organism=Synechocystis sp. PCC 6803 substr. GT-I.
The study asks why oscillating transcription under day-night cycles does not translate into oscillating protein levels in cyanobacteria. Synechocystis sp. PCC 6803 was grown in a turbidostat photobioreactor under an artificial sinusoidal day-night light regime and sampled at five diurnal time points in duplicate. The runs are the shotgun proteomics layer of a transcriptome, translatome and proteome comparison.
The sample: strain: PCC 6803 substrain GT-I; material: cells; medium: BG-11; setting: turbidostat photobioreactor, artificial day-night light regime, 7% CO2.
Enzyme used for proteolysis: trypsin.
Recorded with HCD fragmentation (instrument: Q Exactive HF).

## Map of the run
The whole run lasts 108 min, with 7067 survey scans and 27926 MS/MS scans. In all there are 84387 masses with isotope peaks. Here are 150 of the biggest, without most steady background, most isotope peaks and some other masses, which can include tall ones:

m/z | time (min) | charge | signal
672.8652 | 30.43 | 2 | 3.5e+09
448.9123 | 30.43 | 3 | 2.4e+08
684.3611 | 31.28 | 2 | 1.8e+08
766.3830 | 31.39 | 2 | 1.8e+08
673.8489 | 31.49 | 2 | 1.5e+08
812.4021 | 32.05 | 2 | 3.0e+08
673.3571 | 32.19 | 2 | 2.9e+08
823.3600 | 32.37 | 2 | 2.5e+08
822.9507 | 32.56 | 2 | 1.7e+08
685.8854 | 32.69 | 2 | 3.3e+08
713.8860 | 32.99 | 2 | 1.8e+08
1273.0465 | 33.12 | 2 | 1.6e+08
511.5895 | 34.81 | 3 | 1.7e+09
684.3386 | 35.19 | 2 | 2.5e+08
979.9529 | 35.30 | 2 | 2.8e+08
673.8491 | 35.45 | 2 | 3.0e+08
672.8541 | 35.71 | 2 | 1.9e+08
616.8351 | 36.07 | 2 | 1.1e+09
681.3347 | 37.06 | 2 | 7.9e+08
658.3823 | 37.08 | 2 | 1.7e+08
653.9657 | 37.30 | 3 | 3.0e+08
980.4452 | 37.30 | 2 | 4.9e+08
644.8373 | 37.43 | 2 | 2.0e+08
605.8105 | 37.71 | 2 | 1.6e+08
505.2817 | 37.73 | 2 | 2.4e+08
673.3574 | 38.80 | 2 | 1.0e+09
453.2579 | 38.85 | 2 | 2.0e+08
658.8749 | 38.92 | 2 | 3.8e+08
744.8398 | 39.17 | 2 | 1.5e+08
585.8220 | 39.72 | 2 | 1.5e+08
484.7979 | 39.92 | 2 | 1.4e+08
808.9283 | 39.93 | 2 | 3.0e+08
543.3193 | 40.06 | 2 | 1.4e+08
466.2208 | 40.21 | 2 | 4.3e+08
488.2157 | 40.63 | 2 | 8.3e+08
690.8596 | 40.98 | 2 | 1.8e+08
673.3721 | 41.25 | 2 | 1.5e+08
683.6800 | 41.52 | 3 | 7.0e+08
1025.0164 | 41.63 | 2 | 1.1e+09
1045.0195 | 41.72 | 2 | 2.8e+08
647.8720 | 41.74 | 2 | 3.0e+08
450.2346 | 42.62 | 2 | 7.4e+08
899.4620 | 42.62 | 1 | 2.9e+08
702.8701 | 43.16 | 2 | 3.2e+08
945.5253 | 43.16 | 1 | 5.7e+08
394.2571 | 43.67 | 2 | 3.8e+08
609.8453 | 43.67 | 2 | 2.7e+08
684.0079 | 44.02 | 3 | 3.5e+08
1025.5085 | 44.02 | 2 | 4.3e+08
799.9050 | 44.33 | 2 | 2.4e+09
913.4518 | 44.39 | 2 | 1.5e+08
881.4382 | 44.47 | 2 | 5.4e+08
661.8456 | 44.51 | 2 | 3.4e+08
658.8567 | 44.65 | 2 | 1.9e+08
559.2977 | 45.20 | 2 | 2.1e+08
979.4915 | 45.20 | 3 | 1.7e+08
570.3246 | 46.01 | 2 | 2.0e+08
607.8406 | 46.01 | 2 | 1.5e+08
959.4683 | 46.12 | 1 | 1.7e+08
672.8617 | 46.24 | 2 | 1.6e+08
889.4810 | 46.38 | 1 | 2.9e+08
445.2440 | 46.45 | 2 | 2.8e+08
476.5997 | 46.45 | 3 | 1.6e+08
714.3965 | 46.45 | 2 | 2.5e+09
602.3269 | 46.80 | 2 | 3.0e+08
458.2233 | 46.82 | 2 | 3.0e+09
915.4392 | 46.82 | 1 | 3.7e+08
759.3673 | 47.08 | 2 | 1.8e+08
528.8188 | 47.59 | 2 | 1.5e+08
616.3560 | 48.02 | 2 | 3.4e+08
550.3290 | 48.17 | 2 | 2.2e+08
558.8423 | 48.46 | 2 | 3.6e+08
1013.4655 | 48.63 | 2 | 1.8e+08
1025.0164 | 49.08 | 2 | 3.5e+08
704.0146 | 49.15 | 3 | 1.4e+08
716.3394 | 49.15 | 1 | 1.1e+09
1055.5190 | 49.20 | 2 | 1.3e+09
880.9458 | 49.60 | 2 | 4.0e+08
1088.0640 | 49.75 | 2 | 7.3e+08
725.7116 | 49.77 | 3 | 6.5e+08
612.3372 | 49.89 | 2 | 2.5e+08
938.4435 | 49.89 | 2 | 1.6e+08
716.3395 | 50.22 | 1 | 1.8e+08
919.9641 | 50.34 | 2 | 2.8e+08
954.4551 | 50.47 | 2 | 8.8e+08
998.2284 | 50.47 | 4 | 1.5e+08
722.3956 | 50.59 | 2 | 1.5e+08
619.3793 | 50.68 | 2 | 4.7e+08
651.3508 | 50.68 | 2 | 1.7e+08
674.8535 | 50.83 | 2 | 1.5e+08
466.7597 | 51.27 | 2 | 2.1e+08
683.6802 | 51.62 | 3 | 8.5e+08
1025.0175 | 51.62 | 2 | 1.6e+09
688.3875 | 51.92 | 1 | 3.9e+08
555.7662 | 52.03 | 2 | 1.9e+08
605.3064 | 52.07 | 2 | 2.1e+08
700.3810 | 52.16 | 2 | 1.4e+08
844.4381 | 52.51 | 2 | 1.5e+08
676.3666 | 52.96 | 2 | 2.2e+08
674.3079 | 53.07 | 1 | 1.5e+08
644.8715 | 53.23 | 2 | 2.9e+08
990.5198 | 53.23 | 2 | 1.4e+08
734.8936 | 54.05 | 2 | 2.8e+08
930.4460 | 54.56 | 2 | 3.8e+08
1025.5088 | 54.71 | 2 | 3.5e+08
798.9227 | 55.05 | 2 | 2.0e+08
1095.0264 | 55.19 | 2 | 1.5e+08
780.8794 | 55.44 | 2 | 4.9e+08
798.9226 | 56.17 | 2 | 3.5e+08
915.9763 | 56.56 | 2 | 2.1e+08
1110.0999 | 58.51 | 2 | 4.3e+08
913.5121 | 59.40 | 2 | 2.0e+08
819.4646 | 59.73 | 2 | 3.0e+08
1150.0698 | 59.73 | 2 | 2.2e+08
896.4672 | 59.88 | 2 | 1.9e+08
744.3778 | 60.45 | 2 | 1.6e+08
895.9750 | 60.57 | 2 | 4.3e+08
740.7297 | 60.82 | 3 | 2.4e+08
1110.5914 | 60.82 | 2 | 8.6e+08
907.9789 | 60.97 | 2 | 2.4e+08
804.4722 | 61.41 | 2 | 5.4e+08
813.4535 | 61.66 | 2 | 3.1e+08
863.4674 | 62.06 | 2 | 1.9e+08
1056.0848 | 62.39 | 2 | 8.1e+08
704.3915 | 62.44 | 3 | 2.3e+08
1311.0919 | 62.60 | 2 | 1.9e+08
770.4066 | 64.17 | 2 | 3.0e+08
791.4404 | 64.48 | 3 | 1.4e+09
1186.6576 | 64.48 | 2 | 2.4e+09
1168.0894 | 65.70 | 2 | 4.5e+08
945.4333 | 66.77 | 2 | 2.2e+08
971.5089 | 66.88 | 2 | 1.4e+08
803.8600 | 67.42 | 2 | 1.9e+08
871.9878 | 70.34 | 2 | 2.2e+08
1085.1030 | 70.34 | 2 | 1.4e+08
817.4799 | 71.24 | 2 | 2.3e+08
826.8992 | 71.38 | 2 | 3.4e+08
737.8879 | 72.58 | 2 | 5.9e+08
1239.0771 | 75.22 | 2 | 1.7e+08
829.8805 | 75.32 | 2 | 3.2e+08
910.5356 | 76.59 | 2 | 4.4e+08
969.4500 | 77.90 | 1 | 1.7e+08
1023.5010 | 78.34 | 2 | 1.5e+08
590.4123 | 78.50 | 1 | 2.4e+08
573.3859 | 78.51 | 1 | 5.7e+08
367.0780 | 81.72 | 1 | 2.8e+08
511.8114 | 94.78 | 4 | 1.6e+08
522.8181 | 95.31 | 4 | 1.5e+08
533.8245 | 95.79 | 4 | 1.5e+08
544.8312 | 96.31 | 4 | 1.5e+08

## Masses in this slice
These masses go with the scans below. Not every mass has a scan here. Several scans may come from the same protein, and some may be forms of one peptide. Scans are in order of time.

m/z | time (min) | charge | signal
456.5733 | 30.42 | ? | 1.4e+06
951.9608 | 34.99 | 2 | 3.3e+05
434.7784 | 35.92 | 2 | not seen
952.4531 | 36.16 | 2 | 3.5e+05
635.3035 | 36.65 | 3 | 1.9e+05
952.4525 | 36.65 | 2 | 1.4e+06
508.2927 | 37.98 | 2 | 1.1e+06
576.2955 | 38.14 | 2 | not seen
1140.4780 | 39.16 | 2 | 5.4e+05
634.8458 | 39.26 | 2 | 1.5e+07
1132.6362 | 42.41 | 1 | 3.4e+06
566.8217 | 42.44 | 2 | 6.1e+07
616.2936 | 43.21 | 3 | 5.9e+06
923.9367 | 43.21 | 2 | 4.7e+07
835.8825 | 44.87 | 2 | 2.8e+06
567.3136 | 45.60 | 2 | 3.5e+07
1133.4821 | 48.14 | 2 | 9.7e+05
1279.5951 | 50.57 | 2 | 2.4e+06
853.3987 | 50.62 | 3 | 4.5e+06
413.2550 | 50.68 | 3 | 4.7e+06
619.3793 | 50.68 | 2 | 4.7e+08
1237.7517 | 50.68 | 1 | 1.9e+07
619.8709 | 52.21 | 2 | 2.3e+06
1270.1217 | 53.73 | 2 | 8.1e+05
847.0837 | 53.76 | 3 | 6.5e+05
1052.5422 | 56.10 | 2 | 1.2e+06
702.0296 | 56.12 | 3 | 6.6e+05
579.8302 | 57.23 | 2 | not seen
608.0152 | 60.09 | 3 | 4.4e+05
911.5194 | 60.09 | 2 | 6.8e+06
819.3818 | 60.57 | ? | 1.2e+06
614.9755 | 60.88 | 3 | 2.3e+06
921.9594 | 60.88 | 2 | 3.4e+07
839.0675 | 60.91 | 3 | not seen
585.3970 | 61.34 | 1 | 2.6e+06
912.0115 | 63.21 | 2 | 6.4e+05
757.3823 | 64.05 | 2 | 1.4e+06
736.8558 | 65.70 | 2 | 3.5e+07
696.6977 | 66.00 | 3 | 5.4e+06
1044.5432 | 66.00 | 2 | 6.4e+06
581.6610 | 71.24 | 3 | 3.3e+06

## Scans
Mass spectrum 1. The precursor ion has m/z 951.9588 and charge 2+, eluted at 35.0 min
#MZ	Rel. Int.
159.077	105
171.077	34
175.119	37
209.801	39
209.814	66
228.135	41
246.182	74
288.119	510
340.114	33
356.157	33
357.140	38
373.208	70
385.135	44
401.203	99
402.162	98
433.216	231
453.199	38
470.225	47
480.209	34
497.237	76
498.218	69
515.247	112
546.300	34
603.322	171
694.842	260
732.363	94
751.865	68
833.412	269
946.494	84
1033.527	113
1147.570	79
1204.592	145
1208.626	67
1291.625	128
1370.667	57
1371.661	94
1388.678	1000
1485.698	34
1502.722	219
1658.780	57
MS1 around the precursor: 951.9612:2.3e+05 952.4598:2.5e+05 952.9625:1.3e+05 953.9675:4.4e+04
Call: TGEINPSGNSITEGIGNSR
Probability: 0.99
Source protein: cysteine synthase (cysM, P72662)
Marked peaks: b2 = 159.077, y1 = 175.119, int(IN) = 228.135, b3 = 288.119, int(NPSG) = 356.157, a4 = 373.208, b4 = 401.203, y4 = 433.216, b5-18 = 497.237, b5-17 = 498.218, b5 = 515.247, y5 = 546.300, y6 = 603.322, y14(2+) = 694.842, y7 = 732.363, y15(2+) = 751.865, y8 = 833.412, y9 = 946.494, y10 = 1033.527, y11 = 1147.570, y12 = 1204.592, y13 = 1291.625, y14-18 = 1370.667, y14-17 = 1371.661, y14 = 1388.678, y15-17 = 1485.698, y15 = 1502.722

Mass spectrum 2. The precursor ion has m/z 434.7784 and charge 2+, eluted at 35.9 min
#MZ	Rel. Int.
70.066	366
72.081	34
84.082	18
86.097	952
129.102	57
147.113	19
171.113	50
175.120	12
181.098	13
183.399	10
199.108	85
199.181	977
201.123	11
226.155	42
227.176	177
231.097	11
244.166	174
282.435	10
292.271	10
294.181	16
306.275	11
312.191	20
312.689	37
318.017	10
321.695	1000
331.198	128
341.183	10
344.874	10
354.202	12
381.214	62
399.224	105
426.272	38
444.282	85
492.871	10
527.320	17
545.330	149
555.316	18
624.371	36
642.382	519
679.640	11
Call: LIPTLSPK
Probability: 0.99
Source protein: Sll0524 protein (sll0524, Q55521)
Marked peaks: imm P = 70.066, imm K-17 = 84.082, imm L/I = 86.097, y1-18 = 129.102, y1 = 147.113, int(PT-28) = 171.113, int(PT-18) = 181.098, int(PT) = 199.108, a2 = 199.181, int(LS) = 201.123, y2-18 = 226.155, b2 = 227.176, y2 = 244.166, int(IPT-18) = 294.181, int(IPT) = 312.191, y6-18(2+) = 312.689, y6(2+) = 321.695, y3 = 331.198, int(PTLS) = 399.224, y4-18 = 426.272, y4 = 444.282, y5-18 = 527.320, y5 = 545.330, y6-18 = 624.371, y6 = 642.382

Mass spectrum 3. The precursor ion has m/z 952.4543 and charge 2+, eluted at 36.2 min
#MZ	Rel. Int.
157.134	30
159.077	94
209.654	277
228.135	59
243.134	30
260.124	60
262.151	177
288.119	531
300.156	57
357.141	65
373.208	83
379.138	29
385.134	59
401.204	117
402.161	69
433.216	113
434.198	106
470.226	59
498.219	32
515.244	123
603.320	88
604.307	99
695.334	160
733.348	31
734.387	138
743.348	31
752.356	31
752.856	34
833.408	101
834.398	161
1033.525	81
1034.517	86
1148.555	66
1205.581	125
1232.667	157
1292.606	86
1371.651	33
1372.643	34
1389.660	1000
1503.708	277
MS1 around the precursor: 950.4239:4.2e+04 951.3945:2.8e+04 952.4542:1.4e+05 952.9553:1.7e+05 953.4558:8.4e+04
Compared with scan 1, this peptide measures about 0.99 Da heavier. Shared peaks include scan 1's b2, b3, b4 and b5. Shifted by that mass: scan 1's y4 to 434.198, y6 to 604.307, y7 to 733.348, y8 to 834.398, y10 to 1034.517.
Call: TGEINPSGNSITEGIGN(deam)SR
Probability: 0.95
Source protein: cysteine synthase (cysM, P72662)
Marked peaks: b2 = 159.077, int(IN) = 228.135, int(EI) = 243.134, a3 = 260.124, y2 = 262.151, b3 = 288.119, int(GEI) = 300.156, a4 = 373.208, b4 = 401.204, y4 = 434.198, b5-17 = 498.219, b5 = 515.244, y6 = 604.307, y14(2+) = 695.334, y7 = 733.348, y15-18(2+) = 743.348, y15(2+) = 752.356, y15(2+) iso1 = 752.856, y8 = 834.398, y10 = 1034.517, y11 = 1148.555, y12 = 1205.581, y13 = 1292.606, y14-18 = 1371.651, y14-17 = 1372.643, y14 = 1389.660, y15 = 1503.708

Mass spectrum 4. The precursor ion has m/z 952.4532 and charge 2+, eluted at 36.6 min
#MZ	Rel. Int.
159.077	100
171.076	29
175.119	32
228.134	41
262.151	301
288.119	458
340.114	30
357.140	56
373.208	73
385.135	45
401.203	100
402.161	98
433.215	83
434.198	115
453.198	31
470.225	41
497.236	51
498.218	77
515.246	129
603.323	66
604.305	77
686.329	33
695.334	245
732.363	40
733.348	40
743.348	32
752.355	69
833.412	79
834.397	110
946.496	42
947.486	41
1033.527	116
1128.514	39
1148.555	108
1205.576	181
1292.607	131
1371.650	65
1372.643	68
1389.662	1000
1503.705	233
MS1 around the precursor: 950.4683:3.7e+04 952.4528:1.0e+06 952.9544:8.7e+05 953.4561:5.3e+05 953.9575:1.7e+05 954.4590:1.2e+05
Same precursor as scan 3 and at about the same time. A modification may sit on another residue here, which would move the fragments between the two sites. Recurring here: that scan's y2, y11, y12, y13, y14, y14(2+), y15 and y15(2+).
Call: TGEINPSGN(deam)SITEGIGNSR
Probability: 0.85
Alternatives: TGEINPSGNSITEGIGN(deam)SR (0.10)
The site of the modification is ambiguous.
Source protein: cysteine synthase (cysM, P72662)
Marked peaks (first sequence): b2 = 159.077, y1 = 175.119, int(IN) = 228.134, y2 = 262.151, b3 = 288.119, int(PSGN(deam)) = 357.140, a4 = 373.208, b4 = 401.203, y4 = 433.215, b5-18 = 497.236, b5-17 = 498.218, b5 = 515.246, y6 = 603.323, y14-18(2+) = 686.329, y14(2+) = 695.334, y7 = 732.363, y15-18(2+) = 743.348, y15(2+) = 752.355, y8 = 833.412, y9 = 946.496, y10 = 1033.527, y11 = 1148.555, y12 = 1205.576, y13 = 1292.607, y14-18 = 1371.650, y14-17 = 1372.643, y14 = 1389.662, y15 = 1503.705

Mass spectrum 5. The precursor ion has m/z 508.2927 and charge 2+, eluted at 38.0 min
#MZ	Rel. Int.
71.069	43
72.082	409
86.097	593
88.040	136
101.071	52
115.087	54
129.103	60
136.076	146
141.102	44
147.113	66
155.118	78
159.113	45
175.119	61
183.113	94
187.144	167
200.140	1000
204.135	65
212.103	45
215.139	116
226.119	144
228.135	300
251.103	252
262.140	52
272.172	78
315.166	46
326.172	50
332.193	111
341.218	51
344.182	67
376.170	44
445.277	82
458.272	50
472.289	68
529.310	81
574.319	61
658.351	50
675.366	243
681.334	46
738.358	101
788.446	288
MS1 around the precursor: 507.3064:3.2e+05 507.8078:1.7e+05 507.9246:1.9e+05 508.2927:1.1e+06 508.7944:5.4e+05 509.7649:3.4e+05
Call: NIITEIQGK
Probability: 0.99
Source protein: Sll0524 protein (sll0524, Q55521)
Marked peaks: imm L/I = 86.097, imm Q = 101.071, y1-18 = 129.103, y1 = 147.113, int(IT-28) = 187.144, a2 = 200.140, y2 = 204.135, int(IT) = 215.139, b2 = 228.135, y3-17 = 315.166, int(ITE-18) = 326.172, y3 = 332.193, b3 = 341.218, int(ITE) = 344.182, y4 = 445.277, y5 = 574.319, y6 = 675.366, y7 = 788.446

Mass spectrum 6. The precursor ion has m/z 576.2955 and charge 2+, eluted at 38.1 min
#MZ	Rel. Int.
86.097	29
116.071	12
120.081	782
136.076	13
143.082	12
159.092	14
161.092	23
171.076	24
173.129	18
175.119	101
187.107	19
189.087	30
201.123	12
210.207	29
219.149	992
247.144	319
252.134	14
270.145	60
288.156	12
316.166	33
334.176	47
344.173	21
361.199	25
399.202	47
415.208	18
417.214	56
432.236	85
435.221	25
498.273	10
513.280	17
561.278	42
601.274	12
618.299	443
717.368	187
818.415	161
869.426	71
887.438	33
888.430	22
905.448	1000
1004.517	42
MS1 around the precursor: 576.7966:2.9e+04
Call: FVSTVGEAWR
Probability: 0.99
Source protein: Sll1830 protein (sll1830, P73120)
Marked peaks: imm F = 120.081, imm W = 159.092, int(ST-28) = 161.092, int(ST-18) = 171.076, int(TV-28) = 173.129, y1 = 175.119, int(VS) = 187.107, int(ST) = 189.087, int(TV) = 201.123, a2 = 219.149, b2 = 247.144, int(VST-18) = 270.145, int(VST) = 288.156, b3-18 = 316.166, b3 = 334.176, y2-17 = 344.173, y2 = 361.199, y3-17 = 415.208, b4-18 = 417.214, y3 = 432.236, b4 = 435.221, y4 = 561.278, y5-17 = 601.274, y5 = 618.299, y6 = 717.368, y7 = 818.415, y8-18 = 887.438, y8 = 905.448, y9 = 1004.517

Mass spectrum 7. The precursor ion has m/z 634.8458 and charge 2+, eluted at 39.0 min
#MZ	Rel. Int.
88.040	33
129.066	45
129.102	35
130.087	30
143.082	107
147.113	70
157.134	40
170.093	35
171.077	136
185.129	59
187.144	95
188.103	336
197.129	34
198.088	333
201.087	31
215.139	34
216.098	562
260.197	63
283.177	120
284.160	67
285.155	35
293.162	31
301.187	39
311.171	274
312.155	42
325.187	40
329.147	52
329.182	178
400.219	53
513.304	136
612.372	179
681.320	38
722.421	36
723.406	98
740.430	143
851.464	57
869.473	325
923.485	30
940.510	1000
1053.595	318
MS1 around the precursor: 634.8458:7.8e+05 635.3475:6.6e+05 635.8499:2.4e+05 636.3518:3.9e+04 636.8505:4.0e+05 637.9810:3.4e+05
Call: NTIAEQVN(-nh3)GVLK
Probability: 0.70
Source protein: Glyceraldehyde-3-phosphate dehydrogenase 2 (gap2, P80505), if the peptide is right
Marked peaks: y1-18 = 129.102, y1-17 = 130.087, y1 = 147.113, int(IA-28) = 157.134, int(IA) = 185.129, int(TI-28) = 187.144, a2 = 188.103, int(TI-18) = 197.129, b2-18 = 198.088, int(AE) = 201.087, int(TI) = 215.139, b2 = 216.098, y2 = 260.197, a3 = 301.187, b3-18 = 311.171, b3-17 = 312.155, int(AEQ) = 329.147, b3 = 329.182, b4 = 400.219, y5 = 513.304, y6 = 612.372, y7-17 = 723.406, y7 = 740.430, y8-18 = 851.464, y8 = 869.473, y9-17 = 923.485, y9 = 940.510, y10 = 1053.595

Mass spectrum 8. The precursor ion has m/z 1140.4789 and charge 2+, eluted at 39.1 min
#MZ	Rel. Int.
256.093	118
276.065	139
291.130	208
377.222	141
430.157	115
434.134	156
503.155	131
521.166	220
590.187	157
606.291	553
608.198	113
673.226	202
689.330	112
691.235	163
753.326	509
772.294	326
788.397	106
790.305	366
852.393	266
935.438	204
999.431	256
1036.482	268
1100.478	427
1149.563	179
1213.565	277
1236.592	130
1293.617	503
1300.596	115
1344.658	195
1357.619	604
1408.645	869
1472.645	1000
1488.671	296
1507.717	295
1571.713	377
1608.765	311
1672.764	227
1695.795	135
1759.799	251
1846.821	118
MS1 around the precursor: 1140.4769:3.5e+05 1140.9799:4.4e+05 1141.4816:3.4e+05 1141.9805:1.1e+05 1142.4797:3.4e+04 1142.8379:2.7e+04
Call: GTDC(cam)SSTVDGSLTM(ox)VM(ox)GGDMVK
Probability: 0.99
Source protein: Glyceraldehyde-3-phosphate dehydrogenase 2 (gap2, P80505)
Marked peaks: b3-18 = 256.093, int(DC(cam)) = 276.065, y3 = 377.222, b4 = 434.134, b5-18 = 503.155, b5 = 521.166, b6-18 = 590.187, y6 = 606.291, b6 = 608.198, y7-64 = 689.330, b7-18 = 691.235, y7 = 753.326, y8-64 = 788.397, b8-18 = 790.305, y8 = 852.393, y9-64 = 935.438, y9 = 999.431, y10-64 = 1036.482, y10 = 1100.478, y11-64 = 1149.563, y11 = 1213.565, y12-64 = 1236.592, y13-64 = 1293.617, y12 = 1300.596, y13 = 1357.619, y14-64 = 1408.645, y14 = 1472.645, y15-64 = 1507.717, y15 = 1571.713, y16-64 = 1608.765, y16 = 1672.764, y17-64 = 1695.795, y17 = 1759.799, y18 = 1846.821

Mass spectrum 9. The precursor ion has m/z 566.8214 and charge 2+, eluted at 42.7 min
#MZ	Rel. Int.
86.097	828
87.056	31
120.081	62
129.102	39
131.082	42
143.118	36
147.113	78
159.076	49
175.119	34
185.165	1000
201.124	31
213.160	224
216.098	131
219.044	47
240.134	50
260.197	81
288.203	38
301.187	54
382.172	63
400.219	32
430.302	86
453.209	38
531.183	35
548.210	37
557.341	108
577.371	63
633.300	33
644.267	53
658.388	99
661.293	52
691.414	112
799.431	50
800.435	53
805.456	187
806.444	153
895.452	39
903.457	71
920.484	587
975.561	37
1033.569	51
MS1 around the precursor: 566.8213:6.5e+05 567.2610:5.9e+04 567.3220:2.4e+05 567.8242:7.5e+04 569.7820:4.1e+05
Call: VINDNFGIIK
Probability: 0.99
Source protein: Glyceraldehyde-3-phosphate dehydrogenase 2 (gap2, P80505)
Marked peaks: imm L/I = 86.097, imm N = 87.056, imm F = 120.081, y1-18 = 129.102, y1 = 147.113, a2 = 185.165, b2 = 213.160, y2 = 260.197, y4 = 430.302, y5 = 577.371, y6 = 691.414, y7 = 806.444, y8-17 = 903.457, y8 = 920.484, y9 = 1033.569
Further peaks fit a co-eluting peptide: SAGLFTPSVVR (2+), giving b2 = 159.076, y1 = 175.119, b3 = 216.098, y5 = 557.341, y6 = 658.388, y7 = 805.456, y9 = 975.561

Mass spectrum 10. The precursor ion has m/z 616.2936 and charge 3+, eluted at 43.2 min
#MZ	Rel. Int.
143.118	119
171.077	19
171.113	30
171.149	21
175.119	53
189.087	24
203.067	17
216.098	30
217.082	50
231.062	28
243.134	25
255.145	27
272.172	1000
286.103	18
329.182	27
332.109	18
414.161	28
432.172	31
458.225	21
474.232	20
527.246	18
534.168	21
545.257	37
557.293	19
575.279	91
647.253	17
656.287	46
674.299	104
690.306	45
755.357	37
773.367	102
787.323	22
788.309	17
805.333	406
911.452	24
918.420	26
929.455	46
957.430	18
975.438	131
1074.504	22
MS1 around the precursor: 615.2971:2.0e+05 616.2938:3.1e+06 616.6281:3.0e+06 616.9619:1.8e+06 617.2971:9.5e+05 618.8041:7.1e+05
Call: TDSQLEVVGIN(deam)DTSDPR
Probability: 0.99
Source protein: Glyceraldehyde-3-phosphate dehydrogenase 2 (gap2, P80505)
Marked peaks: int(GI-28) = 143.118, int(GI) = 171.113, y1 = 175.119, a2 = 189.087, int(DS) = 203.067, int(SQ) = 216.098, b2 = 217.082, int(N(deam)D) = 231.062, int(LE) = 243.134, y2-17 = 255.145, y2 = 272.172, b3-18 = 286.103, int(SQL) = 329.182, int(N(deam)DT) = 332.109, b4-18 = 414.161, b4 = 432.172, int(SQLE) = 458.225, y4 = 474.232, b5-18 = 527.246, b5 = 545.257, y5 = 575.279, b6-18 = 656.287, b6 = 674.299, y6 = 690.306, b7-18 = 755.357, b7 = 773.367, y7-18 = 787.323, y7-17 = 788.309, y7 = 805.333, b9-18 = 911.452, y8 = 918.420, b9 = 929.455, y9-18 = 957.430, y9 = 975.438, y10 = 1074.504

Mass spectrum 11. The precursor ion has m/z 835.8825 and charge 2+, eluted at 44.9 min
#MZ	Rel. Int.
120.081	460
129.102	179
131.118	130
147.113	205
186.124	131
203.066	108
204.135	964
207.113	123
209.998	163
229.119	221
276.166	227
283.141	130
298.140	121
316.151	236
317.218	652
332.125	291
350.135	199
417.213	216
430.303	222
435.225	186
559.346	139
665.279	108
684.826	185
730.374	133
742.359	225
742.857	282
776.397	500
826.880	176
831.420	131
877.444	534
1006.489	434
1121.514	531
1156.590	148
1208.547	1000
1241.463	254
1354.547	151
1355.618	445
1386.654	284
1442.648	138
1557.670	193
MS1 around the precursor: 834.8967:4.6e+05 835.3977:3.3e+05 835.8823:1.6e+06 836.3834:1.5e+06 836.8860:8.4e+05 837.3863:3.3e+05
Call: LN(deam)SFSDETGC(cam)EILGK
Probability: 0.98
Source protein: cysteine synthase (cysM, P72662)
Marked peaks: imm F = 120.081, y1-18 = 129.102, y1 = 147.113, y2-18 = 186.124, int(N(deam)S) = 203.066, y2 = 204.135, b2 = 229.119, b3-18 = 298.140, b3 = 316.151, y3 = 317.218, int(N(deam)SF-18) = 332.125, int(N(deam)SF) = 350.135, y4 = 430.303, y5 = 559.346, b6 = 665.279, y7 = 776.397, p-18(2+) = 826.880, y8 = 877.444, y9 = 1006.489, y10 = 1121.514, y11 = 1208.547, b11 = 1241.463, b12 = 1354.547, y12 = 1355.618, y13 = 1442.648, y14 = 1557.670

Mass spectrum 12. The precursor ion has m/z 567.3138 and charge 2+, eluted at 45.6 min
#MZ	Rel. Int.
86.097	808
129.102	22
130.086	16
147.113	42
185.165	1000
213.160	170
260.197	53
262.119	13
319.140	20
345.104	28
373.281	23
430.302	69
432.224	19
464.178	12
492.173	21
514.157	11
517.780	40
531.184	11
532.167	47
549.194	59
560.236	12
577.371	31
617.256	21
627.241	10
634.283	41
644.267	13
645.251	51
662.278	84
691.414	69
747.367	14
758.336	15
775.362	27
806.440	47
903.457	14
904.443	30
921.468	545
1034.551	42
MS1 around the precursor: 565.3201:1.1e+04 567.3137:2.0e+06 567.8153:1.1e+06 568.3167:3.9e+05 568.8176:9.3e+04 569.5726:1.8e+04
Relative to scan 9, the neutral mass is about 0.98 Da heavier. Shared peaks include scan 9's b2, y1, y2, y4, y5, y6 and y7. Shifted by that mass: that scan's y8 to 921.468, y9 to 1034.551.
Call: VIN(deam)DNFGIIK
Probability: 0.99
Source protein: Glyceraldehyde-3-phosphate dehydrogenase 2 (gap2, P80505)
Marked peaks: imm L/I = 86.097, y1-18 = 129.102, y1-17 = 130.086, y1 = 147.113, a2 = 185.165, b2 = 213.160, y2 = 260.197, int(NF) = 262.119, int(NFG) = 319.140, int(N(deam)DN) = 345.104, y3 = 373.281, y4 = 430.302, int(NFGI) = 432.224, int(N(deam)DNF) = 492.173, y9(2+) = 517.780, y5 = 577.371, y6 = 691.414, y7 = 806.440, y8-18 = 903.457, y8-17 = 904.443, y8 = 921.468, y9 = 1034.551

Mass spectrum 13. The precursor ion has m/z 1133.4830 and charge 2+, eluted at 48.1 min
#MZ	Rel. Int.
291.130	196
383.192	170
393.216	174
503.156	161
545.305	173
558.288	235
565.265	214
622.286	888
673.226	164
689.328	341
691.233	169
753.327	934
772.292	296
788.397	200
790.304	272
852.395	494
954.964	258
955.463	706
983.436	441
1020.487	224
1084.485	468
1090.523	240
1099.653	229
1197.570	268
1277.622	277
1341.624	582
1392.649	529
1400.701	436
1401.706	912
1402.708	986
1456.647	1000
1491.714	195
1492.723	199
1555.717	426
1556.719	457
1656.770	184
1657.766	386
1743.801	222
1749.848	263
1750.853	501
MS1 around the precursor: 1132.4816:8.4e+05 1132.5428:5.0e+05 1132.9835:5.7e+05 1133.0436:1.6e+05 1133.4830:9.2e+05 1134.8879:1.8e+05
Call: GTDC(cam)SSTVDGSLTMVMGGDM(ox)VK as its M+2 isotope
Probability: 0.99
Source protein: Glyceraldehyde-3-phosphate dehydrogenase 2 (gap2, P80505)
Marked peaks: y3 = 393.216, b5-18 = 503.156, y6-64 = 558.288, y5 = 565.265, y6 = 622.286, y7-64 = 689.328, b7-18 = 691.233, y7 = 753.327, y8-64 = 788.397, b8-18 = 790.304, y8 = 852.395, y9 = 983.436, y10-64 = 1020.487, y10 = 1084.485, y11 = 1197.570, y13-64 = 1277.622, y13 = 1341.624, y14-64 = 1392.649, y14 = 1456.647, y15-64 = 1491.714, y15-64 iso1 = 1492.723, y15 = 1555.717, y15 iso1 = 1556.719, y16 = 1656.770, y16 iso1 = 1657.766, y17 = 1743.801

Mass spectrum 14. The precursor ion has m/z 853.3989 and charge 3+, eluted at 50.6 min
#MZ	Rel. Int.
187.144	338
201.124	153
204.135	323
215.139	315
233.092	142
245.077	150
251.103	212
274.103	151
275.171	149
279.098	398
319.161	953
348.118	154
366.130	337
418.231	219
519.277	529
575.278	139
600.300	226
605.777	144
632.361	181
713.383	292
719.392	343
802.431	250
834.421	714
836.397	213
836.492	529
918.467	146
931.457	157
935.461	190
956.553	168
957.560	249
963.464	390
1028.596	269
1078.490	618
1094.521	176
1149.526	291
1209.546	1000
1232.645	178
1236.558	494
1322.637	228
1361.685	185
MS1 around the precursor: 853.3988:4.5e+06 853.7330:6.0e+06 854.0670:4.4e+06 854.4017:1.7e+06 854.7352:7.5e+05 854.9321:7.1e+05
Call: YDSMLGKLDADISADEN(deam)SITVN(deam)GK
Probability: 0.99
Source protein: Glyceraldehyde-3-phosphate dehydrogenase 2 (gap2, P80505)
Marked peaks: int(IT-28) = 187.144, int(IS) = 201.124, y2 = 204.135, int(IT) = 215.139, int(DE) = 245.077, a2 = 251.103, int(SAD) = 274.103, b2 = 279.098, y3 = 319.161, b3-18 = 348.118, b3 = 366.130, y4 = 418.231, y5 = 519.277, y6 = 632.361, y7 = 719.392, y8 = 834.421, y9 = 963.464, y10 = 1078.490, b10 = 1094.521, y11 = 1149.526, b11 = 1209.546, y12 = 1236.558, b12 = 1322.637

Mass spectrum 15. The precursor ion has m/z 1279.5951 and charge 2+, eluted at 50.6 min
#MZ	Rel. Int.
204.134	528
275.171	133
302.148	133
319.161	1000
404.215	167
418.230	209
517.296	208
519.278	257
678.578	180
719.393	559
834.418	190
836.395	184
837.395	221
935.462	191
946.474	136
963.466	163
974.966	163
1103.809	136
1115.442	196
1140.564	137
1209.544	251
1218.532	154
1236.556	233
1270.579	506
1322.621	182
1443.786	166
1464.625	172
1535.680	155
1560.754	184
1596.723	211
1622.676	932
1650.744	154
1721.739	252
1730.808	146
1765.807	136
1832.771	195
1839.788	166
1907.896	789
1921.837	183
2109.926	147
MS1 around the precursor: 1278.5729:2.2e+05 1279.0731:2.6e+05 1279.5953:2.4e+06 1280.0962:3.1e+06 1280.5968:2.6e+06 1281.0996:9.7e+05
Same neutral mass as scan 14, at another charge and at about the same time. Shared peaks include that scan's y2, y3, y4, y5, y7, y8, y9 and y12.
Call: YDSMLGKLDADISADEN(deam)SITVN(deam)GK
Probability: 0.99
Source protein: Glyceraldehyde-3-phosphate dehydrogenase 2 (gap2, P80505)
Marked peaks: y2 = 204.134, y3 = 319.161, y4 = 418.230, y5 = 519.278, y7 = 719.393, y8 = 834.418, y18(2+) = 946.474, y9 = 963.466, y19(2+) = 974.966, y22(2+) = 1140.564, b11 = 1209.544, y12-18 = 1218.532, y12 = 1236.556, p-18(2+) = 1270.579, b12 = 1322.621, y16 = 1650.744, b17 = 1839.788

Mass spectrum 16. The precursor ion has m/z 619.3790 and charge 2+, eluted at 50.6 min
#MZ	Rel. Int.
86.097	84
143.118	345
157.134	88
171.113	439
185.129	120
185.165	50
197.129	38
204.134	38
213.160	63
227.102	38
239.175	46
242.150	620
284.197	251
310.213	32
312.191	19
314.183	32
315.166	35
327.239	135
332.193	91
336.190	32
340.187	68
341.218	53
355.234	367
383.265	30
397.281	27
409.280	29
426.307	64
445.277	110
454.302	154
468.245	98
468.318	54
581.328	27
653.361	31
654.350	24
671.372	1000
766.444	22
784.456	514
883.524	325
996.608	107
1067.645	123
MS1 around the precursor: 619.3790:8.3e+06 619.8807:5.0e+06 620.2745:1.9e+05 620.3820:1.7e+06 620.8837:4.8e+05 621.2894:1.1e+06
Call: AVALVIPELQGK
Probability: 0.99
Source protein: Glyceraldehyde-3-phosphate dehydrogenase 2 (gap2, P80505)
Marked peaks: imm L/I = 86.097, a2 = 143.118, int(AL-28) = 157.134, b2 = 171.113, int(AL) = 185.129, int(LV-28) = 185.165, y2 = 204.134, int(LV) = 213.160, int(PE) = 227.102, b3 = 242.150, int(VAL) = 284.197, int(VIP) = 310.213, y3-18 = 314.183, y3-17 = 315.166, a4 = 327.239, y3 = 332.193, y6(2+) = 336.190, int(IPE) = 340.187, b4 = 355.234, int(VALV) = 383.265, int(ALVI) = 397.281, a5 = 426.307, y4 = 445.277, b5 = 454.302, int(PELQ) = 468.245, y6-18 = 653.361, y6-17 = 654.350, y6 = 671.372, y7-18 = 766.444, y7 = 784.456, y8 = 883.524, y9 = 996.608, y10 = 1067.645

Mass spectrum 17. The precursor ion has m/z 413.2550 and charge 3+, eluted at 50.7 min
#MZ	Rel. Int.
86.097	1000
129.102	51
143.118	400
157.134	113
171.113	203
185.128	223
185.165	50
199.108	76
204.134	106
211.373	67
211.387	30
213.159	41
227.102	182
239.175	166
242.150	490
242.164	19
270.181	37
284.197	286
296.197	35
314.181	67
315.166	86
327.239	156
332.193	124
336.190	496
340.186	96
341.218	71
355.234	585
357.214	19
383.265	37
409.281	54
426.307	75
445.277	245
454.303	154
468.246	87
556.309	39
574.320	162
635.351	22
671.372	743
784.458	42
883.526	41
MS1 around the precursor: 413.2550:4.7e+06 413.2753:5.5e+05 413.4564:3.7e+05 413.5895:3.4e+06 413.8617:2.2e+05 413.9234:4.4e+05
Same neutral mass as scan 16, at another charge and at about the same time. The peaks in common include scan 16's b5, y2, y3, y4, y6, y6(2+), y7 and y8.
Call: AVALVIPELQGK
Probability: 0.99
Source protein: Glyceraldehyde-3-phosphate dehydrogenase 2 (gap2, P80505)
Marked peaks: imm L/I = 86.097, y1-18 = 129.102, a2 = 143.118, int(AL-28) = 157.134, b2 = 171.113, int(AL) = 185.128, int(LV-28) = 185.165, int(PE-28) = 199.108, y2 = 204.134, int(LV) = 213.159, int(PE) = 227.102, b3 = 242.150, int(VAL) = 284.197, y3-18 = 314.181, y3-17 = 315.166, a4 = 327.239, y3 = 332.193, y6(2+) = 336.190, int(IPE) = 340.186, b4 = 355.234, int(VALV) = 383.265, a5 = 426.307, y4 = 445.277, b5 = 454.303, int(PELQ) = 468.246, y5-18 = 556.309, y5 = 574.320, y6 = 671.372, y7 = 784.458, y8 = 883.526

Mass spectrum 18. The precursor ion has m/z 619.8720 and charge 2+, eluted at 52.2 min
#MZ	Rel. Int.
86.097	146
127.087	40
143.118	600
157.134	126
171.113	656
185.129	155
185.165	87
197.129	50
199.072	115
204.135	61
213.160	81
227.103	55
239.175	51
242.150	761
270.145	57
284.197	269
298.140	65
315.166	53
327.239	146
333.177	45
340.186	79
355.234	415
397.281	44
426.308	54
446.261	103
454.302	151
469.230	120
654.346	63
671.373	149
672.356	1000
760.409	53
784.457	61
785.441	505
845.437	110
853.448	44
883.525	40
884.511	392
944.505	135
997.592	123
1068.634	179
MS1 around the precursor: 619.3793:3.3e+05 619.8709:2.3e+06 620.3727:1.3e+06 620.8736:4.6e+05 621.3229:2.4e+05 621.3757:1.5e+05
Relative to scan 16, this peptide measures about 0.99 Da heavier. Shared peaks include that scan's b2, b3, b4, b5 and y2. Shifted by that mass: scan 16's y3 to 333.177, y4 to 446.261, y6 to 672.356, y7 to 785.441, y8 to 884.511.
Call: AVALVIPELQ(deam)GK
Probability: 0.99
Source protein: Glyceraldehyde-3-phosphate dehydrogenase 2 (gap2, P80505)
Marked peaks: imm L/I = 86.097, a2 = 143.118, int(AL-28) = 157.134, b2 = 171.113, int(AL) = 185.129, int(LV-28) = 185.165, y2 = 204.135, int(LV) = 213.160, int(PE) = 227.103, b3 = 242.150, int(VAL) = 284.197, y3-18 = 315.166, a4 = 327.239, y3 = 333.177, int(IPE) = 340.186, b4 = 355.234, int(ALVI) = 397.281, a5 = 426.308, y4 = 446.261, b5 = 454.302, int(PELQ(deam)) = 469.230, y6-18 = 654.346, y6 = 672.356, y7 = 785.441, y8 = 884.511, y9 = 997.592, y10 = 1068.634

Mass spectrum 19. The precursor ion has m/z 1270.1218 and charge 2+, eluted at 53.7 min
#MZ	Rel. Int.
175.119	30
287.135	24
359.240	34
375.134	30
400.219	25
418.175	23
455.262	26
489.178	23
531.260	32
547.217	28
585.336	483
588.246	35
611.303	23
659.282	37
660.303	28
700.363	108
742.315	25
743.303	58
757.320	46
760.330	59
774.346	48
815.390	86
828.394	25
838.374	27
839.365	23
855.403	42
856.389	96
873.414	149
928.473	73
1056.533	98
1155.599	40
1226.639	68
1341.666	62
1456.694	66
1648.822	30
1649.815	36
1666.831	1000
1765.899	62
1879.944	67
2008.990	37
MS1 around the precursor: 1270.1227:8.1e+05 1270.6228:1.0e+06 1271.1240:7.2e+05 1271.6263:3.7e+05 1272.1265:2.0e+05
Call: ITANMENVPIDDAVQIDDPEALR
Probability: 0.99
Source protein: cysteine synthase (cysM, P72662)
Marked peaks: y1 = 175.119, int(TAN) = 287.135, y3 = 359.240, int(NME) = 375.134, b4 = 400.219, int(TANM) = 418.175, int(NMEN) = 489.178, b5 = 531.260, y5 = 585.336, int(PIDDAV) = 611.303, b6 = 660.303, y6 = 700.363, b7-17 = 757.320, b7 = 774.346, y7 = 815.390, b8-18 = 855.403, b8-17 = 856.389, b8 = 873.414, y8 = 928.473, y9 = 1056.533, y10 = 1155.599, y11 = 1226.639, y12 = 1341.666, y13 = 1456.694, y15-18 = 1648.822, y15-17 = 1649.815, y15 = 1666.831, y16 = 1765.899, y17 = 1879.944, y18 = 2008.990

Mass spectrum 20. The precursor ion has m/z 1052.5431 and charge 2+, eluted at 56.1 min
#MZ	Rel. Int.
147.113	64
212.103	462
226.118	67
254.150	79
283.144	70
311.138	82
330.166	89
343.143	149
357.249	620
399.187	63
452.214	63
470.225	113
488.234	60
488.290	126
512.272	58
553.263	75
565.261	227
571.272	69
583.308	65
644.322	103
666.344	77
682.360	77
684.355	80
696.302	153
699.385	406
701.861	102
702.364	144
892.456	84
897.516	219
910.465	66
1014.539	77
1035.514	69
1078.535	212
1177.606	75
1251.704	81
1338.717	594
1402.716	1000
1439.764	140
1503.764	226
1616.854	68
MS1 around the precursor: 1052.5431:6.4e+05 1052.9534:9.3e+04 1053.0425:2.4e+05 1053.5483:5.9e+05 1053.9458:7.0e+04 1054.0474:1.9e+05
Call: ASISELTPQVWEIM(ox)QTVR
Probability: 0.90
Source protein: Sll1830 protein (sll1830, P73120)
Marked peaks: b3-18 = 254.150, int(ISE) = 330.166, b5-18 = 470.225, b5 = 488.234, b6-18 = 583.308, b7-18 = 684.355, y11(2+) = 701.861, b7 = 702.364, y7 = 892.456, y8-64 = 1014.539, y8 = 1078.535, y9 = 1177.606, y11-64 = 1338.717, y11 = 1402.716, y12-64 = 1439.764, y12 = 1503.764, y13 = 1616.854

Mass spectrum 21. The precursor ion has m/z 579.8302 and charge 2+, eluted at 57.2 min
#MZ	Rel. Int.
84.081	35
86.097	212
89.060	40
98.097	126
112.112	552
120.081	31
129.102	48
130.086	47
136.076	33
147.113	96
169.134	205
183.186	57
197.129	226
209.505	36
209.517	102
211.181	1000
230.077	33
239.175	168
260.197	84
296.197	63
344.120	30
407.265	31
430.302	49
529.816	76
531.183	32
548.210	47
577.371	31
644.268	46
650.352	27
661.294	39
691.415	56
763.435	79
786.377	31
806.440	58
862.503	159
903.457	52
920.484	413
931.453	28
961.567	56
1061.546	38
Relative to scan 9, this peptide measures about 26.02 Da heavier. Recurring here: that scan's y1, y2, y4, y5, y6, y7 and y8. Shifted by that mass: that scan's b2 to 239.175.
Call: (+26)-VINDNFGIIK
Probability: 0.70
Source protein: Glyceraldehyde-3-phosphate dehydrogenase 2 (gap2, P80505), if the peptide is right
Marked peaks: imm K-17 = 84.081, imm L/I = 86.097, a1 = 98.097, imm F = 120.081, y1-18 = 129.102, y1-17 = 130.086, y1 = 147.113, a2 = 211.181, int(ND) = 230.077, b2 = 239.175, y2 = 260.197, int(NDN) = 344.120, y4 = 430.302, y5 = 577.371, y6 = 691.415, b7 = 786.377, y7 = 806.440, y8-17 = 903.457, y8 = 920.484

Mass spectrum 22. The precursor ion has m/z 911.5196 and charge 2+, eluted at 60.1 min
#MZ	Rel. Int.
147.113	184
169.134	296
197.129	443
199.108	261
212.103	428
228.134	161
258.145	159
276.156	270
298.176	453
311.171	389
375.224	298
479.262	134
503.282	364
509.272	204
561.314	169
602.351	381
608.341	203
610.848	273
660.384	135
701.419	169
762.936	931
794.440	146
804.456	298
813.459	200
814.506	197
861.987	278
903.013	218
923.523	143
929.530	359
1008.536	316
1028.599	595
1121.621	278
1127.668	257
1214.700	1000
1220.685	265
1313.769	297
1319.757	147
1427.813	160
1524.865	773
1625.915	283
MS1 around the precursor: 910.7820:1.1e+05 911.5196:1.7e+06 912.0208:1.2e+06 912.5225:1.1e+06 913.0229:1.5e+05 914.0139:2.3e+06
Call: VPTPNVSVVDLVVQVEK
Probability: 0.99
Source protein: Glyceraldehyde-3-phosphate dehydrogenase 2 (gap2, P80505)
Marked peaks: y1 = 147.113, a2 = 169.134, b2 = 197.129, int(PT) = 199.108, int(PN) = 212.103, int(VQ) = 228.134, y2-18 = 258.145, y2 = 276.156, b3 = 298.176, int(PNV) = 311.171, y3 = 375.224, y4 = 503.282, b5 = 509.272, y5 = 602.351, b6 = 608.341, y6 = 701.419, y14(2+) = 762.936, b8 = 794.440, y15-18(2+) = 804.456, y15(2+) = 813.459, y7 = 814.506, y16(2+) = 861.987, p-17(2+) = 903.013, y8 = 929.530, b10 = 1008.536, y9 = 1028.599, b11 = 1121.621, y10 = 1127.668, y11 = 1214.700, b12 = 1220.685, y12 = 1313.769, b13 = 1319.757, y13 = 1427.813, y14 = 1524.865, y15 = 1625.915

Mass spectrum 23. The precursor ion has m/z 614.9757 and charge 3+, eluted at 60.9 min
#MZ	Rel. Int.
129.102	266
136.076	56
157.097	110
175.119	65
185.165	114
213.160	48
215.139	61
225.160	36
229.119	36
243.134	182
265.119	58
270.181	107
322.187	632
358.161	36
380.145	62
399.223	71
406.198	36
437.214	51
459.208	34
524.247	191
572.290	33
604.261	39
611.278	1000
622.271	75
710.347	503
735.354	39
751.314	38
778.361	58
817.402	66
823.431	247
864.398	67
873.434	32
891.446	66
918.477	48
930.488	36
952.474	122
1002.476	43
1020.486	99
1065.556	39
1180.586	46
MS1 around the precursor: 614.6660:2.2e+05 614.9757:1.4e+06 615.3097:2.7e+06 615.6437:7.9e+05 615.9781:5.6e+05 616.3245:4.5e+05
Call: GVLEYTDLELVSSDFR
Probability: 0.99
Source protein: Glyceraldehyde-3-phosphate dehydrogenase 2 (gap2, P80505)
Marked peaks: a2 = 129.102, imm Y = 136.076, b2 = 157.097, y1 = 175.119, int(VL-28) = 185.165, int(VL) = 213.160, int(LE-28) = 215.139, int(DL) = 229.119, int(LE) = 243.134, int(YT) = 265.119, b3 = 270.181, y2 = 322.187, int(DLE) = 358.161, int(YTD) = 380.145, b4 = 399.223, int(LEY) = 406.198, y3 = 437.214, int(TDLE) = 459.208, y4 = 524.247, y5 = 611.278, y6 = 710.347, b7 = 778.361, y7 = 823.431, b8-18 = 873.434, b8 = 891.446, y8 = 952.474, b9-18 = 1002.476, b9 = 1020.486, y9 = 1065.556, y10 = 1180.586

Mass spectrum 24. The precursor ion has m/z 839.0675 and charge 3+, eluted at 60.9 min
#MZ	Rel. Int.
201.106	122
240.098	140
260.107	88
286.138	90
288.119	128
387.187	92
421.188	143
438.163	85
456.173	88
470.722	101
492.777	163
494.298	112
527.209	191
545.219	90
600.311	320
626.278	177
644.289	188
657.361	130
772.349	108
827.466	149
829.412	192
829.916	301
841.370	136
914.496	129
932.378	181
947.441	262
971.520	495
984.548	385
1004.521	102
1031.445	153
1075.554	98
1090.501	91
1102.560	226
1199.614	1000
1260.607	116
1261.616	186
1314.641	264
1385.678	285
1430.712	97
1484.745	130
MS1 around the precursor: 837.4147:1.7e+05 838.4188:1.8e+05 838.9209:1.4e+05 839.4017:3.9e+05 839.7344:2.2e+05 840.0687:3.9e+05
Call: EQSEAVQC(cam)VVADPMGSGLYSFIK
Probability: 0.99
Source protein: cysteine synthase (cysM, P72662)
Marked peaks: b2-18 = 240.098, int(C(cam)V) = 260.107, int(VAD) = 286.138, int(SEA) = 288.119, int(SEAV) = 387.187, b4-18 = 456.173, y4 = 494.298, b5-18 = 527.209, b5 = 545.219, y11(2+) = 600.311, b6-18 = 626.278, b6 = 644.289, y5 = 657.361, b7 = 772.349, y7 = 827.466, y8 = 914.496, b8 = 932.378, y9 = 971.520, b9 = 1031.445, y10 = 1102.560, y11 = 1199.614, y12 = 1314.641, y13 = 1385.678, y14 = 1484.745

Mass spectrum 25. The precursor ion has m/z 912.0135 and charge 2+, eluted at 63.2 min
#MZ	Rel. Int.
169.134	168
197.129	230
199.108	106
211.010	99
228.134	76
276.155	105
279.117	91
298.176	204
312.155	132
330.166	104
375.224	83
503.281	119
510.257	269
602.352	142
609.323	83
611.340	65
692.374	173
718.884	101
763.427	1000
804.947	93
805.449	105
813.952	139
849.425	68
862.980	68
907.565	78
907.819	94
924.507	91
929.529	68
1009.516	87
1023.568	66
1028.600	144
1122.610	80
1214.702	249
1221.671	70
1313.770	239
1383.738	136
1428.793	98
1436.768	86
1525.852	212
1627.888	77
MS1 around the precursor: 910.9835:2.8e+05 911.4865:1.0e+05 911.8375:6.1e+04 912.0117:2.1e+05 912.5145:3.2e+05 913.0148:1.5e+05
Relative to scan 22, the neutral mass is about 0.99 Da heavier. Recurring here: scan 22's y2, y3, y4, y5, y8, y9, y11 and y12. Moved by the same mass: that scan's b5 to 510.257, b6 to 609.323, b10 to 1009.516, b11 to 1122.610, b12 to 1221.671.
Call: VPTPN(deam)VSVVDLVVQVEK
Probability: 0.99
Source protein: Glyceraldehyde-3-phosphate dehydrogenase 2 (gap2, P80505)
Marked peaks: a2 = 169.134, b2 = 197.129, int(PT) = 199.108, int(VQ) = 228.134, y2 = 276.155, b3 = 298.176, int(PN(deam)V) = 312.155, y3 = 375.224, y4 = 503.281, b5 = 510.257, y5 = 602.352, b6 = 609.323, y14(2+) = 763.427, y15-18(2+) = 804.947, y15-18(2+) iso1 = 805.449, y15(2+) = 813.952, y8 = 929.529, b10 = 1009.516, y9 = 1028.600, b11 = 1122.610, y11 = 1214.702, b12 = 1221.671, y12 = 1313.770, y13 = 1428.793, y14 = 1525.852

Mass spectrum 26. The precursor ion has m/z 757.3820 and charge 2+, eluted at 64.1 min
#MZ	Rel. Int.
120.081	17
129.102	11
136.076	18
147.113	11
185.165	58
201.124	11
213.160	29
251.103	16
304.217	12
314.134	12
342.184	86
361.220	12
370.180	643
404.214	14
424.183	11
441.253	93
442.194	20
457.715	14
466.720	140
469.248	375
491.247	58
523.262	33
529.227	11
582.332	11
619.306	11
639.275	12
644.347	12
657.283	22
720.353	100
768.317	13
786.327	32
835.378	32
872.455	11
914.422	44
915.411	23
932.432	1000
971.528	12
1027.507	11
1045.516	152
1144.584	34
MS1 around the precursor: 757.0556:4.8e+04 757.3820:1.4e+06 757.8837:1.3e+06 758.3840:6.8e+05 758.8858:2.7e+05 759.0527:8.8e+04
Call: C(pyrocam)LIVIPDTQSQEK
Probability: 0.70
Source protein: cysteine synthase (cysM, P72662), if the peptide is right
Marked peaks: y1-18 = 129.102, y1 = 147.113, int(IV-28) = 185.165, int(IV) = 213.160, int(PDT) = 314.134, a3 = 342.184, b3 = 370.180, y3 = 404.214, a4 = 441.253, int(PDTQ) = 442.194, y8-18(2+) = 457.715, y8(2+) = 466.720, b4 = 469.248, y4 = 491.247, y9(2+) = 523.262, int(PDTQS) = 529.227, b5 = 582.332, y5 = 619.306, int(PDTQSQ) = 657.283, y6 = 720.353, y7 = 835.378, y8-18 = 914.422, y8-17 = 915.411, y8 = 932.432, y9-18 = 1027.507, y9 = 1045.516, y10 = 1144.584

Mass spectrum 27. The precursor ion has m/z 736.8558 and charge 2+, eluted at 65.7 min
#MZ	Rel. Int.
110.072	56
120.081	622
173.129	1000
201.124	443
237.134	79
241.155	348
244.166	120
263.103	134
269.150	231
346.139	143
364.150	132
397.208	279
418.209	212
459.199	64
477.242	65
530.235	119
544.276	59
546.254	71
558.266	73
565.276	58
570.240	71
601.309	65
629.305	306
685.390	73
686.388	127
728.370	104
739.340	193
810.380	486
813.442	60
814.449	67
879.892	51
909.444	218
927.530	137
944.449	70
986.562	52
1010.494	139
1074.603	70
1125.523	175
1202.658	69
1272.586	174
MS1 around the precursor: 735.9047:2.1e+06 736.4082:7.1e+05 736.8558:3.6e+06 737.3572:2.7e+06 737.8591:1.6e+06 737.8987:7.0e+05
Call: SLFDTVASSFHVY
Probability: 0.99
Source protein: CyanoP (psbP, P73952)
Marked peaks: imm H = 110.072, imm F = 120.081, a2 = 173.129, b2 = 201.124, int(HV) = 237.134, int(FD) = 263.103, int(FDT-18) = 346.139, int(FDT) = 364.150, y3 = 418.209, int(SSFH) = 459.199, b5-18 = 546.254, y4 = 565.276, y6 = 739.340, y7 = 810.380, y8 = 909.444, y9 = 1010.494, y10 = 1125.523, y11 = 1272.586

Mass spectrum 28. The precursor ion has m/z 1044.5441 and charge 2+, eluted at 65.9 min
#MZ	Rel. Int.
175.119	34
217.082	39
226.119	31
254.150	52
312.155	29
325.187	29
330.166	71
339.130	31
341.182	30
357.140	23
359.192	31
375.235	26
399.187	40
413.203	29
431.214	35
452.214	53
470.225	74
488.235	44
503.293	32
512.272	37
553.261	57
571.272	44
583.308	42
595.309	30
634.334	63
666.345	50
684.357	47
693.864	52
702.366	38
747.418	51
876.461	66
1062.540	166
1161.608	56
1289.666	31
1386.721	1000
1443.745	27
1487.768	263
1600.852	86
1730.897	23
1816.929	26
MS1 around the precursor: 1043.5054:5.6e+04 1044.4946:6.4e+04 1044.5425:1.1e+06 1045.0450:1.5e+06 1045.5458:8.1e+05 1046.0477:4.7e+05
Compared with scan 20, the neutral mass is about 16.00 Da lighter. Recurring here: that scan's b5 and b7. Moved by the same mass, divided by the ion's charge: that scan's y7 to 876.461, y8 to 1062.540, y9 to 1161.608, y11 to 1386.721, y11(2+) to 693.864.
Call: ASISELTPQVWEIMQTVR
Probability: 0.99
Source protein: Sll1830 protein (sll1830, P73120)
Marked peaks: y1 = 175.119, int(SE) = 217.082, int(PQ) = 226.119, b3-18 = 254.150, int(ISE-18) = 312.155, int(PQV) = 325.187, int(ISE) = 330.166, b4-18 = 341.182, b4 = 359.192, y3 = 375.235, int(SELT) = 431.214, b5-18 = 470.225, b5 = 488.235, y4 = 503.293, b6-18 = 583.308, y5 = 634.334, b7-18 = 684.357, y11(2+) = 693.864, b7 = 702.366, y6 = 747.418, y7 = 876.461, y8 = 1062.540, y9 = 1161.608, y10 = 1289.666, y11 = 1386.721, y12 = 1487.768, y13 = 1600.852, y15 = 1816.929

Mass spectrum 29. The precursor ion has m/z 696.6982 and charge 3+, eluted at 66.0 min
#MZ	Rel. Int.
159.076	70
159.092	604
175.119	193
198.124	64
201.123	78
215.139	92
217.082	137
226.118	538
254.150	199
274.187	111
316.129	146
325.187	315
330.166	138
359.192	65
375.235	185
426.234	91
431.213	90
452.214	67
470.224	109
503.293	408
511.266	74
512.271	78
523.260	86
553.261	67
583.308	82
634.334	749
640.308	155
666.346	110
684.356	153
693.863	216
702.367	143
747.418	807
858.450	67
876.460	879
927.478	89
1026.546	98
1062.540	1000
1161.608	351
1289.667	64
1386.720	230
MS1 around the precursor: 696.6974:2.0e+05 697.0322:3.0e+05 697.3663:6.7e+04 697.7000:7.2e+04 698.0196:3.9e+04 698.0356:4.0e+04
The same neutral mass as scan 28, at another charge and at about the same time. Shared peaks include that scan's y5, y6, y7, y8, y9, y10, y11 and y11(2+).
Call: ASISELTPQVWEIMQTVR
Probability: 0.99
Source protein: Sll1830 protein (sll1830, P73120)
Marked peaks: b2 = 159.076, imm W = 159.092, y1 = 175.119, int(PQ-28) = 198.124, int(SI) = 201.123, int(LT) = 215.139, int(SE) = 217.082, int(PQ) = 226.118, b3-18 = 254.150, y2 = 274.187, int(WE) = 316.129, int(PQV) = 325.187, int(ISE) = 330.166, b4 = 359.192, y3 = 375.235, int(TPQV) = 426.234, int(SELT) = 431.213, b5-18 = 470.224, y4 = 503.293, int(PQVW) = 511.266, y8-17(2+) = 523.260, b6-18 = 583.308, y5 = 634.334, int(PQVWE) = 640.308, b7-18 = 684.356, y11(2+) = 693.863, b7 = 702.367, y6 = 747.418, y7-18 = 858.450, y7 = 876.460, b9 = 927.478, b10 = 1026.546, y8 = 1062.540, y9 = 1161.608, y10 = 1289.667, y11 = 1386.720

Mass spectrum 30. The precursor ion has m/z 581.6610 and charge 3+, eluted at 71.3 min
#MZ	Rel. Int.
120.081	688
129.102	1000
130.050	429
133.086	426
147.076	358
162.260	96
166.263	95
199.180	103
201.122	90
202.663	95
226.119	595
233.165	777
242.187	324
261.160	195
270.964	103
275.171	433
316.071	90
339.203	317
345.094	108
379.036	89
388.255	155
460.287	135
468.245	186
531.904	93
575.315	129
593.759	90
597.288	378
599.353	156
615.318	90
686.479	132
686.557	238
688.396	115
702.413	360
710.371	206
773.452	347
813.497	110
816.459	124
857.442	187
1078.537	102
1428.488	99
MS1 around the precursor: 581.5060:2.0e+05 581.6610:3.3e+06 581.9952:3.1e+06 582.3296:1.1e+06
Call: IFPQLEEIANSLLKQ
Probability: 0.99
Source protein: CRISPR-associated protein TM1812 (slr7061, Q6ZED7)
Marked peaks: imm F = 120.081, y1-17 = 130.050, y1 = 147.076, int(SL) = 201.122, int(PQ) = 226.119, a2 = 233.165, int(LK) = 242.187, b2 = 261.160, y2 = 275.171, int(PQL) = 339.203, y3 = 388.255, int(PQLE) = 468.245, int(PQLEE) = 597.288, b5 = 599.353, y6 = 702.413, int(PQLEEI) = 710.371, y7 = 773.452, b7 = 857.442

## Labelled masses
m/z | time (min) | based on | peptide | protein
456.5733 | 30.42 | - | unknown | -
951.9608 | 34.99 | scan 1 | TGEINPSGNSITEGIGNSR | cysM
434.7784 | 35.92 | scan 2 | LIPTLSPK | Sll0524 protein (Q55521)
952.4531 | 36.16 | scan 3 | TGEINPSGNSITEGIGN(deam)SR | cysM
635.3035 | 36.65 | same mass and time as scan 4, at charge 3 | TGEINPSGN(deam)SITEGIGNSR (site uncertain) | cysM
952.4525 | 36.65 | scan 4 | TGEINPSGN(deam)SITEGIGNSR (site uncertain) | cysM
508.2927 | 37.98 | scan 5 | NIITEIQGK | Sll0524 protein (Q55521)
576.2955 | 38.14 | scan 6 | FVSTVGEAWR | Sll1830 protein (P73120)
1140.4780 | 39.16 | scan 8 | GTDC(cam)SSTVDGSLTM(ox)VM(ox)GGDMVK | gap2
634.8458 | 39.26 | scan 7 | NTIAEQVN(-nh3)GVLK (uncertain) | gap2, if the peptide is right
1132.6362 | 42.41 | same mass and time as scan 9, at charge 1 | VINDNFGIIK | gap2
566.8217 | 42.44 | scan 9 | VINDNFGIIK | gap2
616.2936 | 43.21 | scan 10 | TDSQLEVVGIN(deam)DTSDPR | gap2
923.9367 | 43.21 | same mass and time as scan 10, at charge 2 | TDSQLEVVGIN(deam)DTSDPR | gap2
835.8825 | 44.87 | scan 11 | LN(deam)SFSDETGC(cam)EILGK | cysM
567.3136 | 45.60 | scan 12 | VIN(deam)DNFGIIK | gap2
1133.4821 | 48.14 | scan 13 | GTDC(cam)SSTVDGSLTMVMGGDM(ox)VK as its M+2 isotope | gap2
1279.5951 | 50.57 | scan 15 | YDSMLGKLDADISADEN(deam)SITVN(deam)GK | gap2
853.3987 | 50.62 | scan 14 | YDSMLGKLDADISADEN(deam)SITVN(deam)GK | gap2
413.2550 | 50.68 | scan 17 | AVALVIPELQGK | gap2
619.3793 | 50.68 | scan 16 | AVALVIPELQGK | gap2
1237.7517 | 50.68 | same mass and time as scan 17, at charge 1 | AVALVIPELQGK | gap2
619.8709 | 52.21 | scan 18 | AVALVIPELQ(deam)GK | gap2
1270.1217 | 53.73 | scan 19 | ITANMENVPIDDAVQIDDPEALR | cysM
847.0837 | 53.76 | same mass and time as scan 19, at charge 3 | ITANMENVPIDDAVQIDDPEALR | cysM
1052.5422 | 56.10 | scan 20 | ASISELTPQVWEIM(ox)QTVR | Sll1830 protein (P73120)
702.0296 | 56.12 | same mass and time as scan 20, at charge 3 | ASISELTPQVWEIM(ox)QTVR | Sll1830 protein (P73120)
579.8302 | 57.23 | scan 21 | (+26)-VINDNFGIIK (uncertain) | gap2, if the peptide is right
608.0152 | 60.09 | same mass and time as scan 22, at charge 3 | VPTPNVSVVDLVVQVEK | gap2
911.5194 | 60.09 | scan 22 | VPTPNVSVVDLVVQVEK | gap2
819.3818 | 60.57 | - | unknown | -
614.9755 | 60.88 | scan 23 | GVLEYTDLELVSSDFR | gap2
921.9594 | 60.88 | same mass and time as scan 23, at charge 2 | GVLEYTDLELVSSDFR | gap2
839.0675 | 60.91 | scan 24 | EQSEAVQC(cam)VVADPMGSGLYSFIK | cysM
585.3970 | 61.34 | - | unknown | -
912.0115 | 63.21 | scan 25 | VPTPN(deam)VSVVDLVVQVEK | gap2
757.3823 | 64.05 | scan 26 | C(pyrocam)LIVIPDTQSQEK (uncertain) | cysM, if the peptide is right
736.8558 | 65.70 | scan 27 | SLFDTVASSFHVY | psbP
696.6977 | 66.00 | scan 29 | ASISELTPQVWEIMQTVR | Sll1830 protein (P73120)
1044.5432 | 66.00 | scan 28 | ASISELTPQVWEIMQTVR | Sll1830 protein (P73120)
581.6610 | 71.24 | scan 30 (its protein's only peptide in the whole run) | IFPQLEEIANSLLKQ | CRISPR-associated protein TM1812 (Q6ZED7) (rests on one peptide)

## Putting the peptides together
- Scans 1, 3, 4, 11, 19 and 24: 4 peptides of cysteine synthase (cysM, P72662). These scans cover residues 19-33 and 194-258 of its 325 residues. Scan 26 may belong here too.
- Scans 2 and 5: 2 peptides of Sll0524 protein (sll0524, Q55521). These scans cover residues 259-267 and 286-293 of its 447 residues.
- Scans 6, 20, 28 and 29: 2 peptides of Sll1830 protein (sll1830, P73120). These scans cover residues 234-251 and 271-280 of its 358 residues.
- Scans 8, 9, 10, 12, 13, 14, 15, 16, 17, 18, 22, 23 and 25: 7 peptides of Glyceraldehyde-3-phosphate dehydrogenase 2 (gap2, P80505). These scans cover residues 24-40, 48-71, 165-174, 217-228, 236-252 and 273-310 of its 337 residues. Scans 7 and 21 may belong here too.